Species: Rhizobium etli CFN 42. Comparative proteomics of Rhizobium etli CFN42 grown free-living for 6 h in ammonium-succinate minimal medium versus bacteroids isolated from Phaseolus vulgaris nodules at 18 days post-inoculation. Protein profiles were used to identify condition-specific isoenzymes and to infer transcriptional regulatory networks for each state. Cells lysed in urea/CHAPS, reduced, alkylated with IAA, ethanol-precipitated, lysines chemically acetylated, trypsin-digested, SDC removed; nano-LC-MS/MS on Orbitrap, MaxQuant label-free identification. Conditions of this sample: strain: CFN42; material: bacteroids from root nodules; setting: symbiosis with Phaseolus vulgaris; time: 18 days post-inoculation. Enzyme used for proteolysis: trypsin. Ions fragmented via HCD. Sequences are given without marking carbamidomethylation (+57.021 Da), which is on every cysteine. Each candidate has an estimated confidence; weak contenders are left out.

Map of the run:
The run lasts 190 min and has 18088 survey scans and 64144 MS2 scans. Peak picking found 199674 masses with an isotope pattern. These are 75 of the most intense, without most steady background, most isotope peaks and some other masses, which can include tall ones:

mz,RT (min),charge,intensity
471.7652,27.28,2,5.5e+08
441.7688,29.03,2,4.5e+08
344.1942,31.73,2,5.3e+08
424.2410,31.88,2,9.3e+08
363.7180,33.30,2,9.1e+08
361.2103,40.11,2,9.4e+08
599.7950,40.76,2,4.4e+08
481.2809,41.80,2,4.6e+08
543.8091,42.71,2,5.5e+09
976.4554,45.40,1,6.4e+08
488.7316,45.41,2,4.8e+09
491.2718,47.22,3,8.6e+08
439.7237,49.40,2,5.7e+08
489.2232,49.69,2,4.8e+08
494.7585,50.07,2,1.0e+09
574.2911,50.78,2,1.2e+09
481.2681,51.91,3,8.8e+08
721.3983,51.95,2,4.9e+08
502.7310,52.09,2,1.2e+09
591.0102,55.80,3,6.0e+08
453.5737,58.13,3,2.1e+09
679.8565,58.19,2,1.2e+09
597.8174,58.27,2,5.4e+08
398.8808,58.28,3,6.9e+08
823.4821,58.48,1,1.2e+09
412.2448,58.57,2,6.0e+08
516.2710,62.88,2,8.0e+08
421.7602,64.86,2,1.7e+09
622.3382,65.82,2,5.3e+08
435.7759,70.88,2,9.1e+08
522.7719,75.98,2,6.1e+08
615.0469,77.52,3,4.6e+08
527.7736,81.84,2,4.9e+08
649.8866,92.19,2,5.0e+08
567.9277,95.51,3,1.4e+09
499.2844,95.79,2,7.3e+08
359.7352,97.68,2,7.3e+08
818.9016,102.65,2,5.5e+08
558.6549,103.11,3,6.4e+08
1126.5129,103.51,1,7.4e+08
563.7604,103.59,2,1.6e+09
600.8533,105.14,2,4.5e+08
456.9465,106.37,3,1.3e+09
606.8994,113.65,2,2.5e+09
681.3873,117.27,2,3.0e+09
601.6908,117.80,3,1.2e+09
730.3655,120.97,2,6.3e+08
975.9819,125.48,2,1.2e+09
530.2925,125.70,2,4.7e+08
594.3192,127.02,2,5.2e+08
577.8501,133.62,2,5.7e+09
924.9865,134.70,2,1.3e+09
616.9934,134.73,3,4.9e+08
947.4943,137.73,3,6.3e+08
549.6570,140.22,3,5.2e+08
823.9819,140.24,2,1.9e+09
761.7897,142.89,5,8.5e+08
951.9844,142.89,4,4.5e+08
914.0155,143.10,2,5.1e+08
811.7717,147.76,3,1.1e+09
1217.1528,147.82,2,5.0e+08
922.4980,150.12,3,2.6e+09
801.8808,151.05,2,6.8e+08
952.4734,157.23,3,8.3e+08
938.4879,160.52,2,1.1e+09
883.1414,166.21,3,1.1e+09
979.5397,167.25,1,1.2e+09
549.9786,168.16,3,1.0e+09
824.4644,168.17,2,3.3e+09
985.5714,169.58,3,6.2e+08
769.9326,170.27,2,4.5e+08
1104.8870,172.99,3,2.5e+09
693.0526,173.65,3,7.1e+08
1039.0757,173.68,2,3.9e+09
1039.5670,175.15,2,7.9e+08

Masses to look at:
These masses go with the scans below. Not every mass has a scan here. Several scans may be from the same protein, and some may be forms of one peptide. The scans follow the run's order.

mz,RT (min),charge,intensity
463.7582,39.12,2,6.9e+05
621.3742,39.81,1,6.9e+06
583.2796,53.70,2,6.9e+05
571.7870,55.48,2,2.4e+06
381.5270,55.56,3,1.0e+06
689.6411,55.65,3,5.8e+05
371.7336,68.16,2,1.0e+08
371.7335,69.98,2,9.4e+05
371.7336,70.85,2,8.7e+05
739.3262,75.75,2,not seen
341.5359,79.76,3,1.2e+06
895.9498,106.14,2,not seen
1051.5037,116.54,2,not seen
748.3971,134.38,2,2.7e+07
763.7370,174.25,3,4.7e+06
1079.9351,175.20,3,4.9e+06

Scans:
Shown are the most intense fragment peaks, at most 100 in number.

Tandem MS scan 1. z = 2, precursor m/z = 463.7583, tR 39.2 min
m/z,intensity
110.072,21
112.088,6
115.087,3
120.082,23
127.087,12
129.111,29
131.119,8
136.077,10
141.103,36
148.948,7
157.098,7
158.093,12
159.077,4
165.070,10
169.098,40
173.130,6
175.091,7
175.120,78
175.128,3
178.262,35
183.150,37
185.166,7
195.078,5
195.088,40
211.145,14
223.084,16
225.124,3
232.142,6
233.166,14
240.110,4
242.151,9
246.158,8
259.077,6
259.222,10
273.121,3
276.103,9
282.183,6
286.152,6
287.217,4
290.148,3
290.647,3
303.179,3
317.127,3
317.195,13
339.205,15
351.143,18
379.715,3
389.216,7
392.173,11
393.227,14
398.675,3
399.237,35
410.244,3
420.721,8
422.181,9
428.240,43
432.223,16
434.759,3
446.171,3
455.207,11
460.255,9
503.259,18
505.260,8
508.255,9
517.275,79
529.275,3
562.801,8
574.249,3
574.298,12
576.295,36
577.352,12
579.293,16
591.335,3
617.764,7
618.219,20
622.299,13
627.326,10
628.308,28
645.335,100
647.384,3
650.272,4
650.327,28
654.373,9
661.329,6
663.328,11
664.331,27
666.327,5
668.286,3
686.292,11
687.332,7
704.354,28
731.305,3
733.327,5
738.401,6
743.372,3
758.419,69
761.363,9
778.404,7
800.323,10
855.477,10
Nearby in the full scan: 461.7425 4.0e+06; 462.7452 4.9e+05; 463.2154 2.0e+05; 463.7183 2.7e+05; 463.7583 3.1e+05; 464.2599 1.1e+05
Putative IDs:
1. APIQGAVDR: secure
Ion assignments: {"y6": 645.335, "y5": 517.275, "y1": 175.120, "y7": 758.419, "y8^2+": 428.240, "b2": 169.098, "a2": 141.103, "y6-NH3": 628.308, "int(PIQ)": 339.205, "y1-NH3": 158.093, "y8": 855.477, "y6-H2O": 627.326, "y4": 460.255, "y3": 389.216, "R-NH3 immonium": 112.088, "b3": 282.183, "b4": 410.244, "y2": 290.148, "y2-NH3": 273.121, "y7^2+": 379.715}

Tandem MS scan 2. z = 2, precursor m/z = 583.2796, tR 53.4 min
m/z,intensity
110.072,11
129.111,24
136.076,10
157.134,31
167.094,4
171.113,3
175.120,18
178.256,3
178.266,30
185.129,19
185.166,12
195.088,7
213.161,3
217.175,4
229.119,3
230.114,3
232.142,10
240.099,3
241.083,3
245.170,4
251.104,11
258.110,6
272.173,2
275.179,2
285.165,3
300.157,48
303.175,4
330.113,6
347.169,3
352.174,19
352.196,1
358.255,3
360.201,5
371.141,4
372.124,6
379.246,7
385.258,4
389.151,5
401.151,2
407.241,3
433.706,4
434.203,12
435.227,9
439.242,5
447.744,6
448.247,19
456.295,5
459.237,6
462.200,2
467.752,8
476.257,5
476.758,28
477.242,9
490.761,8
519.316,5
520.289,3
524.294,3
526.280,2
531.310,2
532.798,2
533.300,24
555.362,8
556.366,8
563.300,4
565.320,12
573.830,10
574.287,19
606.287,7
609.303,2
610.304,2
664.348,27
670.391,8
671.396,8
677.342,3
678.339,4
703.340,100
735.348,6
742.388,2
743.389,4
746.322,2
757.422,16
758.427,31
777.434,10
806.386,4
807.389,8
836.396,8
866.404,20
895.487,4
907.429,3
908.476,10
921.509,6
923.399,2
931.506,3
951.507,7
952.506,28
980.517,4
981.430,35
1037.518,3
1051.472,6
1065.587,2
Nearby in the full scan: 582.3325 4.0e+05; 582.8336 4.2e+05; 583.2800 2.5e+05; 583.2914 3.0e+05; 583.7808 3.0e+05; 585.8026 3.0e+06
Putative IDs:
1. ALDYPESSAGR: secure
Ion assignments: {"y7": 703.340, "b3": 300.157, "y9": 981.430, "a2": 157.134, "y8": 866.404, "b2": 185.129, "y7^2+": 352.174, "y1": 175.120, "Y immonium": 136.076, "y2": 232.142, "y5": 477.242, "y6": 606.287, "y5-H2O": 459.237, "y3": 303.175, "y8^2+": 433.706}
Likely also present: VLGHSDVAPIR [z=2] - b2 213.161, y3 385.258, b4 407.241, y4 456.295, y5 555.362, b6 609.303, y6 670.391, y7 757.422, y9 951.507

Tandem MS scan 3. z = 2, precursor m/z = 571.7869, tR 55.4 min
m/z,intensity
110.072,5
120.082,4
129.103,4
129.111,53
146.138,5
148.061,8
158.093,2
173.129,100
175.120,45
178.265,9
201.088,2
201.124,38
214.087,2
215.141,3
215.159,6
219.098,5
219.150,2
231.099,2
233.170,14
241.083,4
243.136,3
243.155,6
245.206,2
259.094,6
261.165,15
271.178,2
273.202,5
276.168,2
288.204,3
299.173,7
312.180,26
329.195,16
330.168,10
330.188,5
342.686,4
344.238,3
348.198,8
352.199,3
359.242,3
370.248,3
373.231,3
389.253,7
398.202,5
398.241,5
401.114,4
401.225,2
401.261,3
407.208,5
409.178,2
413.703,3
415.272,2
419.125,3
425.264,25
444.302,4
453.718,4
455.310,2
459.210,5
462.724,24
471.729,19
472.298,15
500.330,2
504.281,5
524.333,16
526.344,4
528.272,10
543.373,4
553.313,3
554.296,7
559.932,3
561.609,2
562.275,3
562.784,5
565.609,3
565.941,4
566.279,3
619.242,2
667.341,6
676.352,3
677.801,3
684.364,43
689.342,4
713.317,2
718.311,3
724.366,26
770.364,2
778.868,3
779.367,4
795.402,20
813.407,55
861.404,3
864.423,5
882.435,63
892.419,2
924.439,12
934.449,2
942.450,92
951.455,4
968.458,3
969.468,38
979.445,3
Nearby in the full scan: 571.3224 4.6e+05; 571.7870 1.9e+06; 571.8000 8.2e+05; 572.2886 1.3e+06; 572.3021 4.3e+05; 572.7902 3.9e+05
Putative IDs:
1. SLEECVIHR: secure
Ion assignments: {"a2": 173.129, "y7": 942.450, "y6": 813.407, "y1": 175.120, "y5": 684.364, "b2": 201.124, "y2": 312.180, "y3": 425.264, "y7-H2O^2+": 462.724, "y6-H2O": 795.402, "y7^2+": 471.729, "y4": 524.333, "y7-H2O": 924.439, "b3": 330.168, "y8^2+": 528.272, "int(EE)": 259.094, "y5-NH3": 667.341, "y6-H2O^2+": 398.202, "H immonium": 110.072, "precursor-H2O^2+": 562.784, "b4": 459.210, "y6^2+": 407.208, "y5^2+": 342.686, "int(EEC-H2O)": 401.114, "int(EE-H2O)": 241.083, "b8": 968.458, "b6": 718.311, "int(LE-CO)": 215.141, "int(LE)": 243.136, "int(EEC)": 419.125, "b5": 619.242, "int(EE-CO)": 231.099, "y1-NH3": 158.093}

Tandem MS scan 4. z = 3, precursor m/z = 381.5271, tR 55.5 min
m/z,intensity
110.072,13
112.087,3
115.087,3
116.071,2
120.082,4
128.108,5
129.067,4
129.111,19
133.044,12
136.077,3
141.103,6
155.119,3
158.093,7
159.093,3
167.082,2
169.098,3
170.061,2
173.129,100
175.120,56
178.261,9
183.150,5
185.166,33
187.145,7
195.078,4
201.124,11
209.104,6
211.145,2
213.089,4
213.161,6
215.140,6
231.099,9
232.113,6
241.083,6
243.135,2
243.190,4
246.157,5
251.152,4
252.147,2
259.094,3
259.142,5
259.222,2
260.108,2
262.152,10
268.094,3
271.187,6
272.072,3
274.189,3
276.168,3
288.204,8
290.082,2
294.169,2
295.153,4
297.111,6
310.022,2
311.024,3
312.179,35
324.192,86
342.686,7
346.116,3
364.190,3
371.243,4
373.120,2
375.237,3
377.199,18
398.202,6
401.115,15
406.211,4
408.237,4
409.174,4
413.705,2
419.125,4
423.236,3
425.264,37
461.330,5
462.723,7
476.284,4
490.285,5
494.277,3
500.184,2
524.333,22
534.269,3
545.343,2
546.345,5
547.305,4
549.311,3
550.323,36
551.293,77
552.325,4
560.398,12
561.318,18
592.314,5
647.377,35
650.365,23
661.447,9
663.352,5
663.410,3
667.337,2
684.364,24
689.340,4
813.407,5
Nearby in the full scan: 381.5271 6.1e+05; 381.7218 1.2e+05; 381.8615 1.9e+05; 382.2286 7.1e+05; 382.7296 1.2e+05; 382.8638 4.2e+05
Same neutral mass as scan 3, at another charge and at about the same time. Shared peaks include scan 3's b2, y1, y2, y3, y4, y5, y5^2+ and y6.
Putative IDs:
1. SLEECVIHR: secure
Ion assignments: {"a2": 173.129, "y1": 175.120, "y3": 425.264, "y2": 312.179, "y5": 684.364, "y4": 524.333, "int(EEC-H2O)": 401.115, "H immonium": 110.072, "C(cam) immonium": 133.044, "b2": 201.124, "y1-NH3": 158.093, "y5^2+": 342.686, "y7-H2O^2+": 462.723, "y6-H2O^2+": 398.202, "y6": 813.407, "y2-NH3": 295.153, "y3-NH3": 408.237, "int(EEC)": 419.125, "R-NH3 immonium": 112.087, "y2-H2O": 294.169, "y5-NH3": 667.337}
Likely also present: IVGAFTR [z=2] - b2 213.161, y2 276.168, y3 423.236, y4 494.277, y5 551.293, y6 650.365

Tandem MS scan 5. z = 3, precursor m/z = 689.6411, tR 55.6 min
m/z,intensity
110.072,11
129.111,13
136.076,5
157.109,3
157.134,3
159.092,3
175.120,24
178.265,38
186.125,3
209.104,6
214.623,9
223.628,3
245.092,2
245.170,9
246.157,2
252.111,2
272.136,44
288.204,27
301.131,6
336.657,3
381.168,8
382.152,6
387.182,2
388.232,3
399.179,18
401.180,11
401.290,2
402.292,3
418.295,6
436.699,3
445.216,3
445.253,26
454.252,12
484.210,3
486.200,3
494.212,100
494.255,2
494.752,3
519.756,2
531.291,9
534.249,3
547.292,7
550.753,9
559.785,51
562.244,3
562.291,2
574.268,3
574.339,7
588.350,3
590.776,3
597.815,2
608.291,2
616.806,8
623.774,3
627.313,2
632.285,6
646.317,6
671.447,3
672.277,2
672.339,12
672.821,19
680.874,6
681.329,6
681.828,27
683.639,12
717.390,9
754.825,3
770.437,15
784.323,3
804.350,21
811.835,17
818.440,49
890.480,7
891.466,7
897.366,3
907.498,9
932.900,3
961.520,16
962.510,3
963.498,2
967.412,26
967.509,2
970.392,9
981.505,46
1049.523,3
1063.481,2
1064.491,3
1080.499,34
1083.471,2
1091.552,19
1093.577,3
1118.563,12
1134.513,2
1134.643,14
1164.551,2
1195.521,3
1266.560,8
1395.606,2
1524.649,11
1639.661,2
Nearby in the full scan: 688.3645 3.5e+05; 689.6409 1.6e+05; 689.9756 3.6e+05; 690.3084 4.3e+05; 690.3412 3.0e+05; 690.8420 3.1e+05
Putative IDs:
1. RRDDEEADIYDEDGNVR: secure
Ion assignments: {"b8^2+": 494.212, "b4^2+": 272.136, "y9": 1080.499, "y4": 445.253, "y8": 967.412, "y1": 175.120, "y7": 804.350, "b13^2+": 811.835, "precursor-H2O^3+": 683.639, "b6^2+": 401.180, "y13": 1524.649, "b3^2+": 214.623, "b8-NH3": 970.392, "b9^2+": 550.753, "y11": 1266.560, "b10^2+": 632.285, "Y immonium": 136.076, "b7^2+": 436.699, "b15^2+": 897.366, "y9-NH3 isotope": 1064.491, "y10": 1195.521, "b2^2+": 157.109, "b6-NH3": 784.323, "b10-NH3^2+": 623.774, "y3": 388.232, "y8^2+": 484.210, "b5^2+": 336.657, "b9-NH3": 1083.471, "y12": 1395.606, "y9-NH3": 1063.481}
Likely also present: FNHYTESIAAAR [z=2] - y2 246.157, b3 399.179, b4 562.244, y6 588.350, y7 717.390, y8 818.440, y9 981.505, y10 1118.563

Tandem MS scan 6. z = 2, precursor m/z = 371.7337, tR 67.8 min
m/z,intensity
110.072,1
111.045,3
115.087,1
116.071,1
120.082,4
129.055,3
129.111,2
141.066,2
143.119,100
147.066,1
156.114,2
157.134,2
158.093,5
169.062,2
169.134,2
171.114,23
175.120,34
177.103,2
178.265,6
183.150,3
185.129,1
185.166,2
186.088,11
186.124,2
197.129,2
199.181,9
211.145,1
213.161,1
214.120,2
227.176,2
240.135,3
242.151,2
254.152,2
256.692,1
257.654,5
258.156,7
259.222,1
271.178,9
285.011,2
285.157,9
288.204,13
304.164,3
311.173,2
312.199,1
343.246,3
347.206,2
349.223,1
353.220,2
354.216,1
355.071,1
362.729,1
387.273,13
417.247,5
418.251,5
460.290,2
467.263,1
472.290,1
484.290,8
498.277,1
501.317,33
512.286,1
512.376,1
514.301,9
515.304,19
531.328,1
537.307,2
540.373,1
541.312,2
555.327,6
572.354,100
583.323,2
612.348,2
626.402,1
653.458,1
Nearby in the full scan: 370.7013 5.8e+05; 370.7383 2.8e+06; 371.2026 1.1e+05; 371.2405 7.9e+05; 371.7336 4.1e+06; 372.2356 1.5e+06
Putative IDs:
1. GLANVLR: favoured
Ion assignments: {"a2": 143.119, "y5": 572.354, "y1": 175.120, "y4": 501.317, "b2": 171.114, "y3": 387.273, "y2": 288.204, "int(AN)": 186.088, "y2-NH3": 271.178, "int(ANV)": 285.157, "y4-NH3": 484.290, "y5-NH3": 555.327, "y1-NH3": 158.093, "int(LA-CO)": 157.134, "int(NV)": 214.120, "b3": 242.151, "int(NV-CO)": 186.124, "int(VL-CO)": 185.166, "int(LA)": 185.129, "int(VL)": 213.161, "precursor-H2O^2+": 362.729}

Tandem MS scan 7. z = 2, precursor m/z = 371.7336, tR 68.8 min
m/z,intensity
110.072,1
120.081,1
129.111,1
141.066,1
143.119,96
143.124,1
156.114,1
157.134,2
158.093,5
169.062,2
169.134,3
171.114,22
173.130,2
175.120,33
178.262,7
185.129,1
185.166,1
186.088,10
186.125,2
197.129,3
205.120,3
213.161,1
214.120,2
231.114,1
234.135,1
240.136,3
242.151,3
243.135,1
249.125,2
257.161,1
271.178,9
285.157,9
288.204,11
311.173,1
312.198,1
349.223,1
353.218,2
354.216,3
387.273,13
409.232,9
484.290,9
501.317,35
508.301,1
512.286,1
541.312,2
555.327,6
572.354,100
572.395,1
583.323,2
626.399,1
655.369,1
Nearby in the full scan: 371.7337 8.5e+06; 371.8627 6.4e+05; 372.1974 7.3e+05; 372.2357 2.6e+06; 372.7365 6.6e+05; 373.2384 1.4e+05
Putative IDs:
1. GLANVLR: favoured
Ion assignments: {"y5": 572.354, "a2": 143.119, "y4": 501.317, "y1": 175.120, "b2": 171.114, "y3": 387.273, "y2": 288.204, "int(AN)": 186.088, "int(ANV)": 285.157, "y4-NH3": 484.290, "y2-NH3": 271.178, "y5-NH3": 555.327, "y1-NH3": 158.093, "b3": 242.151, "int(NV)": 214.120, "int(LA-CO)": 157.134, "int(NV-CO)": 186.125, "int(VL)": 213.161, "int(VL-CO)": 185.166, "int(LA)": 185.129}

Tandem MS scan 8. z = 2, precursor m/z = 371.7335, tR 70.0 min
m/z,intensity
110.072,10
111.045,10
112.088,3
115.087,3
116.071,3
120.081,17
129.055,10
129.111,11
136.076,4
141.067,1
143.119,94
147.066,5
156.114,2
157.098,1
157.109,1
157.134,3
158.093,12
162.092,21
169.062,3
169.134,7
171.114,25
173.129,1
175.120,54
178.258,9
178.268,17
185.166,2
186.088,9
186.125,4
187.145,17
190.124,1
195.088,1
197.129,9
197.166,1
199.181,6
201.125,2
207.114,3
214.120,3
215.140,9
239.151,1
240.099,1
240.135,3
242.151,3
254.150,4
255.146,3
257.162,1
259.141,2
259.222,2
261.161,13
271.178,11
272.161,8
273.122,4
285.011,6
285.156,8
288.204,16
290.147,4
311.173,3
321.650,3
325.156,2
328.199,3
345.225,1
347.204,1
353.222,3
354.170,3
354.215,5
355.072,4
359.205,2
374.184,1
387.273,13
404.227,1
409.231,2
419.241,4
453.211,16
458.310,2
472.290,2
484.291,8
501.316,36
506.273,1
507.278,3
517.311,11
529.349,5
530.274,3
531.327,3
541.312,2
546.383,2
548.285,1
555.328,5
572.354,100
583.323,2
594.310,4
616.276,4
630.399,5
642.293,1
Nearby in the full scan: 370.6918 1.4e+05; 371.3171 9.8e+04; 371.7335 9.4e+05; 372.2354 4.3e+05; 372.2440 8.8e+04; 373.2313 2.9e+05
Putative IDs:
1. GLANVLR: favoured
Ion assignments: {"y5": 572.354, "a2": 143.119, "y1": 175.120, "y4": 501.316, "b2": 171.114, "y2": 288.204, "y3": 387.273, "y1-NH3": 158.093, "y2-NH3": 271.178, "int(AN)": 186.088, "y4-NH3": 484.291, "int(ANV)": 285.156, "y5-NH3": 555.328, "int(NV-CO)": 186.125, "b3": 242.151, "R-NH3 immonium": 112.088, "int(NV)": 214.120, "y1-H2O": 157.109}

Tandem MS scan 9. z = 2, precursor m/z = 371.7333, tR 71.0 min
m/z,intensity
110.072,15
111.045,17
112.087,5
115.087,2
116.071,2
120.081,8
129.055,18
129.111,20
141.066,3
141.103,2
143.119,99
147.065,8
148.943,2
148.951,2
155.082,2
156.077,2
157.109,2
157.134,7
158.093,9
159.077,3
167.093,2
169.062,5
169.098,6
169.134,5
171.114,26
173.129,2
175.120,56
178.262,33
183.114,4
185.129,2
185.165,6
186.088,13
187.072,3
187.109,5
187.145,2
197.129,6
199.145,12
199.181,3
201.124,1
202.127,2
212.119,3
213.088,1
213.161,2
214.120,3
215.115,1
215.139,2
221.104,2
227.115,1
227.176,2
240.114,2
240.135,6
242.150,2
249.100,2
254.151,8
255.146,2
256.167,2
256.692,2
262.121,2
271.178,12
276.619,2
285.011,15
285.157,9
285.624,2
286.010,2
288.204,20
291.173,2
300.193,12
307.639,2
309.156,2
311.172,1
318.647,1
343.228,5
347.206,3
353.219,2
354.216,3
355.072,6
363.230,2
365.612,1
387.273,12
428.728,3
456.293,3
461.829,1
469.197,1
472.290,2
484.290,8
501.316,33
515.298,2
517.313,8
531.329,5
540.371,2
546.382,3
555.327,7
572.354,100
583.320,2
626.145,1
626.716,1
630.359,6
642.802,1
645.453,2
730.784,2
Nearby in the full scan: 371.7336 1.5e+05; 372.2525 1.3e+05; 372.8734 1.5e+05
Putative IDs:
1. GLANVLR: favoured
Ion assignments: {"y5": 572.354, "a2": 143.119, "y1": 175.120, "y4": 501.316, "b2": 171.114, "y2": 288.204, "int(AN)": 186.088, "y2-NH3": 271.178, "y3": 387.273, "int(ANV)": 285.157, "y1-NH3": 158.093, "y4-NH3": 484.290, "y5-NH3": 555.327, "int(LA-CO)": 157.134, "int(VL-CO)": 185.165, "R-NH3 immonium": 112.087, "int(NV)": 214.120, "y1-H2O": 157.109, "int(VL)": 213.161, "int(LA)": 185.129, "b3": 242.150}

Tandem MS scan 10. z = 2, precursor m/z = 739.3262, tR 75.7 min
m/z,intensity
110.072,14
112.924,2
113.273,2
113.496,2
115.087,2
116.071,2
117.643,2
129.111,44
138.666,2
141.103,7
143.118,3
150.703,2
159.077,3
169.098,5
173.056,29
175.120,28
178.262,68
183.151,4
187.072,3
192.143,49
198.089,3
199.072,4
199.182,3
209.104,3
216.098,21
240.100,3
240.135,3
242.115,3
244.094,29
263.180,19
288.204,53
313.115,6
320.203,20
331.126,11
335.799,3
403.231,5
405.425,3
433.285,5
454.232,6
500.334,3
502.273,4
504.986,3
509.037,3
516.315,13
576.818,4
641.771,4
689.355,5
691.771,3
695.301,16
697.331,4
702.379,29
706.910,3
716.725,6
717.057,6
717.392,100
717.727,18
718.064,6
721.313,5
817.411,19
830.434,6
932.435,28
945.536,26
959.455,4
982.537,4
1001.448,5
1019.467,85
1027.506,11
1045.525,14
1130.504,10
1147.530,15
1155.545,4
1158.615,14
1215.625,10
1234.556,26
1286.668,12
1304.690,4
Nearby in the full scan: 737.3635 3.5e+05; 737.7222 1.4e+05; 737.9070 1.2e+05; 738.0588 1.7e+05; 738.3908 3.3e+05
Putative IDs:
1. DGASQSDDGELDIR: secure
Ion assignments: {"y9": 1019.467, "y2": 288.204, "y6": 702.379, "b2": 173.056, "b3": 244.094, "y1": 175.120, "y8": 932.435, "y11": 1234.556, "a3": 216.098, "y7": 817.411, "y10": 1147.530, "y4": 516.315, "b4": 331.126, "y10-NH3": 1130.504, "b4-H2O": 313.115, "y3": 403.231, "y9-H2O": 1001.448, "int(AS)": 159.077, "int(GE)": 187.072}

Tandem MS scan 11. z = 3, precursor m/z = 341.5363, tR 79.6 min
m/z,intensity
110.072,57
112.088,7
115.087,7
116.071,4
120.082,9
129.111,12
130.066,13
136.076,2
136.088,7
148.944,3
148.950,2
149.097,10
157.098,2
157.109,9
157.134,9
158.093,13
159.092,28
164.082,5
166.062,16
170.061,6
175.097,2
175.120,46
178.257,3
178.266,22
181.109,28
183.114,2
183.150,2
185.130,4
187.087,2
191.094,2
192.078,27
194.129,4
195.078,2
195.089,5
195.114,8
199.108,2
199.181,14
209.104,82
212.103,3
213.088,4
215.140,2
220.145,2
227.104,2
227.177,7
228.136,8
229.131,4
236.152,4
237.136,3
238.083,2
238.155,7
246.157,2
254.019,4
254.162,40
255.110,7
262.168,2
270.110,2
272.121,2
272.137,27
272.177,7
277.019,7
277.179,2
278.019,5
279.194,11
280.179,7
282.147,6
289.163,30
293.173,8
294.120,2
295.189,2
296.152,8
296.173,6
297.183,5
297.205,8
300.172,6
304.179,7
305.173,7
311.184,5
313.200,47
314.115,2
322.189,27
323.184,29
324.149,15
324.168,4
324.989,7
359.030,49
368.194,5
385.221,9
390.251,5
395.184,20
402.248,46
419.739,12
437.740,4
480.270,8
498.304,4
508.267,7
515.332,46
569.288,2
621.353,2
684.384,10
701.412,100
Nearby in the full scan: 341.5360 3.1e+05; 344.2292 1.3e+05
Putative IDs:
1. LAHWLLNR: secure
Ion assignments: {"y5": 701.412, "int(AH)": 209.104, "H immonium": 110.072, "y4": 515.332, "y1": 175.120, "y3": 402.248, "y2": 289.163, "W immonium": 159.092, "int(AH-CO)": 181.109, "b3": 322.189, "y2-NH3": 272.137, "int(AHW)": 395.184, "int(HW)": 324.149, "int(LL-CO)": 199.181, "y1-NH3": 158.093, "y6^2+": 419.739, "y5-NH3": 684.384, "y1-H2O": 157.109, "y3-NH3": 385.221, "a2": 157.134, "int(LN)": 228.136, "int(HW-CO)": 296.152, "a4": 480.270, "b4": 508.267, "R-NH3 immonium": 112.088, "int(LL)": 227.177, "b3-H2O": 304.179, "int(WL-CO)": 272.177, "int(WL)": 300.172, "b5^2+": 311.184, "y4-NH3": 498.304, "b2": 185.130, "b5": 621.353}

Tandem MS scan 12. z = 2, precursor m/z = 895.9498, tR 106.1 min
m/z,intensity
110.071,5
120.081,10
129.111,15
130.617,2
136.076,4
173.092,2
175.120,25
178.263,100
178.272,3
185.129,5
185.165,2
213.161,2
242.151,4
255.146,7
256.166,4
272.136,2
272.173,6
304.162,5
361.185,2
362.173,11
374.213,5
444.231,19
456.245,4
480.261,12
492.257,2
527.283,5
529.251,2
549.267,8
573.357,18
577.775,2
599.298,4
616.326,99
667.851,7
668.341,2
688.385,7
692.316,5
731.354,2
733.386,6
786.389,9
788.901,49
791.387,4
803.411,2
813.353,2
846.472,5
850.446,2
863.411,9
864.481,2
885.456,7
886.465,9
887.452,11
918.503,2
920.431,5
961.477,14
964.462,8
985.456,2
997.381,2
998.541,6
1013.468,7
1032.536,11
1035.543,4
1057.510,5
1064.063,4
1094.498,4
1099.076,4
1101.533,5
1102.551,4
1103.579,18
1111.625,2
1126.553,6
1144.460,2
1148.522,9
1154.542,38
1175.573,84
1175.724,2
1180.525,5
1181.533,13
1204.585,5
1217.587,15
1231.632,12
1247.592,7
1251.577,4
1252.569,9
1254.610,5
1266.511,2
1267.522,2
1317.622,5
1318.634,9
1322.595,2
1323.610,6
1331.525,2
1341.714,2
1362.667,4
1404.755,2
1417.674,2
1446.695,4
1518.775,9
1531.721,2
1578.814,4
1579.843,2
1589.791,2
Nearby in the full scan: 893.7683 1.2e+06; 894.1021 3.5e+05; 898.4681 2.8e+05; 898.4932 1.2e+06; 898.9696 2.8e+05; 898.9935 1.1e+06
Putative IDs:
1. VDIQAVYDRDPACLR: secure
Ion assignments: {"y5": 616.326, "b10": 1175.573, "y13^2+": 788.901, "y1": 175.120, "y7^2+": 444.231, "y7": 887.452, "y11-NH3": 1318.634, "y9-NH3": 1148.522, "y10-NH3": 1247.592, "b11-H2O": 1254.610, "b5": 527.283, "y5-NH3": 599.298, "b4": 456.245, "Y immonium": 136.076, "y12-NH3": 1446.695, "y6": 731.354, "y8-NH3": 985.456}

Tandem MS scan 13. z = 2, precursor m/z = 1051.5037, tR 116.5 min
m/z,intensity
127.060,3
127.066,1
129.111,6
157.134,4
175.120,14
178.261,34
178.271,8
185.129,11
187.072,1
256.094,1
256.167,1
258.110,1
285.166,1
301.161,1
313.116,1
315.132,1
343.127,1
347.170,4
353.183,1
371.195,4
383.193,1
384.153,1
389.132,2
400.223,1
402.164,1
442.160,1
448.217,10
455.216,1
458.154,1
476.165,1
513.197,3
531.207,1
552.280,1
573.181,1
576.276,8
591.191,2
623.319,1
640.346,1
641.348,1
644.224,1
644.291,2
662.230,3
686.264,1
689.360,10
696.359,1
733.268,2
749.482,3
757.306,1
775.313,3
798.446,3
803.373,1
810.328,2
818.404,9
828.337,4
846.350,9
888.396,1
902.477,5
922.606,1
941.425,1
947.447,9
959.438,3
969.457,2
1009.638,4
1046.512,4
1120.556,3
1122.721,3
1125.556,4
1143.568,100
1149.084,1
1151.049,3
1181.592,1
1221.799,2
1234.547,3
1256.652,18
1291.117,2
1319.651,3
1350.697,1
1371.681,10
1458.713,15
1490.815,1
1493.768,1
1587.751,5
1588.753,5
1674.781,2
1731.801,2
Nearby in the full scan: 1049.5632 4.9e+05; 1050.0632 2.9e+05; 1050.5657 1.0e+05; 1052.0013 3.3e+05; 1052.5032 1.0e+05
Putative IDs:
1. IAADGSESDLPVEEIQTGDR: secure
Ion assignments: {"y10": 1143.568, "y11": 1256.652, "y13": 1458.713, "y1": 175.120, "b2": 185.129, "y12": 1371.681, "y6": 689.360, "y4": 448.217, "y8": 947.447, "y7": 818.404, "b9": 846.350, "y5": 576.276, "y14 isotope": 1588.753, "y14": 1587.751, "b4": 371.195, "y10-H2O": 1125.556, "y3": 347.170, "b9-H2O": 828.337, "a2": 157.134, "y9": 1046.512, "b10": 959.438, "y15": 1674.781, "int(DGSE)": 389.132, "b7": 644.291, "y16": 1731.801, "b10-H2O": 941.425, "int(AADG)": 315.132, "b3": 256.167, "int(AAD)": 258.110, "int(PVEE)": 455.216, "int(AD)": 187.072, "int(QTGD)": 402.164, "int(IQTG)": 400.223, "int(PVEEIQ)": 696.359, "b4-H2O": 353.183}

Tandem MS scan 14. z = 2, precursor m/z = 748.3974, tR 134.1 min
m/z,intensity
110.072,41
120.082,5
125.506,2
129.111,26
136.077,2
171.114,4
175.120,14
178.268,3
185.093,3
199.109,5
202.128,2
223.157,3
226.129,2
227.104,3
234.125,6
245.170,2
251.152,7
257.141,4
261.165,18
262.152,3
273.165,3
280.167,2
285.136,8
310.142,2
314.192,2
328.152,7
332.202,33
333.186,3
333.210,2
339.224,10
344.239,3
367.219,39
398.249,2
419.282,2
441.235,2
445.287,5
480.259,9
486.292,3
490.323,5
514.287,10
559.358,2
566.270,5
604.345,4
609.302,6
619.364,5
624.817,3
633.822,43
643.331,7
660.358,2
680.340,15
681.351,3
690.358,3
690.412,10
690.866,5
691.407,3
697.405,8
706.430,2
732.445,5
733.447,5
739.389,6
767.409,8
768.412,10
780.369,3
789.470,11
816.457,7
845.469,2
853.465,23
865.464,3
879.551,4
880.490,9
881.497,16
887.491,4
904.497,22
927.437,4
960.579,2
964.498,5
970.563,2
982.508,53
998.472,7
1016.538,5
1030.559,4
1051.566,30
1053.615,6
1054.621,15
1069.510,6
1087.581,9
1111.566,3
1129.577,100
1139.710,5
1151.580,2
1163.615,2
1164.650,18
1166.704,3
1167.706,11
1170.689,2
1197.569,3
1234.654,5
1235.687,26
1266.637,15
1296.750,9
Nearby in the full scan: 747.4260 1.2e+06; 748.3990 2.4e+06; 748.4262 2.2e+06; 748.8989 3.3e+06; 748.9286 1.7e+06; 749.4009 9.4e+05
Putative IDs: not identified

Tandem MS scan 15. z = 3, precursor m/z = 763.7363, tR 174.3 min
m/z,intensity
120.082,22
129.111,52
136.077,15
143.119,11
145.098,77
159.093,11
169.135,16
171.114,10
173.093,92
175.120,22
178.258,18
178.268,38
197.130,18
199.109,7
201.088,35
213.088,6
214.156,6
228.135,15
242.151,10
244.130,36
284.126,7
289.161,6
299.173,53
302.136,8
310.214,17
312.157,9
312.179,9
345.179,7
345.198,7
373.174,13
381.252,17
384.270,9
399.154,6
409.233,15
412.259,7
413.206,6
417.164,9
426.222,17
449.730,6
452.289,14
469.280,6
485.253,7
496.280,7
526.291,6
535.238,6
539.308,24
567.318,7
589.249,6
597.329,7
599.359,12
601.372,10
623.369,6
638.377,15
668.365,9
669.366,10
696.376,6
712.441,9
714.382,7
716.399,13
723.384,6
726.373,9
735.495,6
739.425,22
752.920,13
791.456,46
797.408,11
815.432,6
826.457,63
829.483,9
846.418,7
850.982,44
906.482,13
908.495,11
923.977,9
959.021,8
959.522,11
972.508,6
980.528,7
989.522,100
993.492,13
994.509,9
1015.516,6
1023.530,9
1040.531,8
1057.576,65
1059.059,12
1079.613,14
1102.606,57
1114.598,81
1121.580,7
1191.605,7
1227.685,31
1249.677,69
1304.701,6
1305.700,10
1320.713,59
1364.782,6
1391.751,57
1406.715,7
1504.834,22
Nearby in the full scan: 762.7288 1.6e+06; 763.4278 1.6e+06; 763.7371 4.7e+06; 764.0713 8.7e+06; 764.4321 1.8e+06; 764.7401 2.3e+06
Putative IDs:
1. TAAETDPVLAAFLYSTVINHR: secure
Ion assignments: {"y8": 989.522, "b2": 173.093, "a2": 145.098, "y10": 1249.677, "y7": 826.457, "y11": 1320.713, "y9": 1102.606, "y12": 1391.751, "y15^2+": 850.982, "b3": 244.130, "int(AE)": 201.088, "y4": 539.308, "y13": 1504.834, "y6": 739.425, "y1": 175.120, "F immonium": 120.082, "int(PV)": 197.130, "y3": 426.222, "int(PVLA)": 381.252, "int(PVL)": 310.214, "int(PV-CO)": 169.135, "y5": 638.377, "Y immonium": 136.077, "int(IN)": 228.135, "int(PVLAA)": 452.289, "b4": 373.174, "y13^2+": 752.920, "y19^2+": 1059.059, "int(PVLAAF)": 599.359, "y16^2+": 908.495, "y17^2+ isotope": 959.522, "int(DPV)": 312.157, "y2": 312.179, "int(AETD)": 417.164, "int(AET)": 302.136, "y17^2+": 959.021, "b11": 1040.531, "a4": 345.179, "int(AET-H2O)": 284.126, "int(DP)": 213.088, "b6": 589.249, "y12^2+": 696.376, "int(TDPV)": 413.206}
Likely also present: AVQLGPMLDAILER [z=2] - b2 171.114, b3 299.173, b4 412.259, b5 469.280, y5 601.372, y6 716.399, y7 829.483, y9 1057.576, y10 1114.598, y11 1227.685

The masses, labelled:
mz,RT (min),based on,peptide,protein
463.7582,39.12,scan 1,APIQGAVDR,actP
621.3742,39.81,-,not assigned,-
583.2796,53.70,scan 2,ALDYPESSAGR,Magnesium transporter MgtE (Q2K837)
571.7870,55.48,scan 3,SLEECVIHR,cysE1
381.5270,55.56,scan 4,SLEECVIHR,cysE1
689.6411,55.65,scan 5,RRDDEEADIYDEDGNVR,Magnesium transporter MgtE (Q2K837)
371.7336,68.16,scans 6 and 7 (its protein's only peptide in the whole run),GLANVLR (uncertain),"braC1, if the peptide is right (rests on one peptide)"
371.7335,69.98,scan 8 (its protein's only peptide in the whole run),GLANVLR (uncertain),"braC1, if the peptide is right (rests on one peptide)"
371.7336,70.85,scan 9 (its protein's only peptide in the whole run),GLANVLR (uncertain),"braC1, if the peptide is right (rests on one peptide)"
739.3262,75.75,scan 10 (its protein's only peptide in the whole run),DGASQSDDGELDIR,Probable stress-induced OsmC-like protein (Q2K7J7) (rests on one peptide)
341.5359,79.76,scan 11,LAHWLLNR,cysE1
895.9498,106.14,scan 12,VDIQAVYDRDPACLR,cysE1
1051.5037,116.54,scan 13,IAADGSESDLPVEEIQTGDR,actP
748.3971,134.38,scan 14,not assigned,-
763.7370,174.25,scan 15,TAAETDPVLAAFLYSTVINHR,cysE1
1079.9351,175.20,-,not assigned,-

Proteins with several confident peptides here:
- Scans 1 and 13: 2 peptides of Copper-transporting ATPase protein (actP, Q2K000). These scans cover residues 333-352 and 433-441 of its 840 residues.
- Scans 2 and 5: 2 peptides of Magnesium transporter MgtE (RHE_CH02218, Q2K837). These scans cover residues 10-26 and 147-157 of its 468 residues.
- Scans 3, 4, 11, 12 and 15: 4 peptides of Serine acetyltransferase (cysE1, Q2K8Z7). These scans cover residues 32-61, 96-110 and 129-136 of its 277 residues.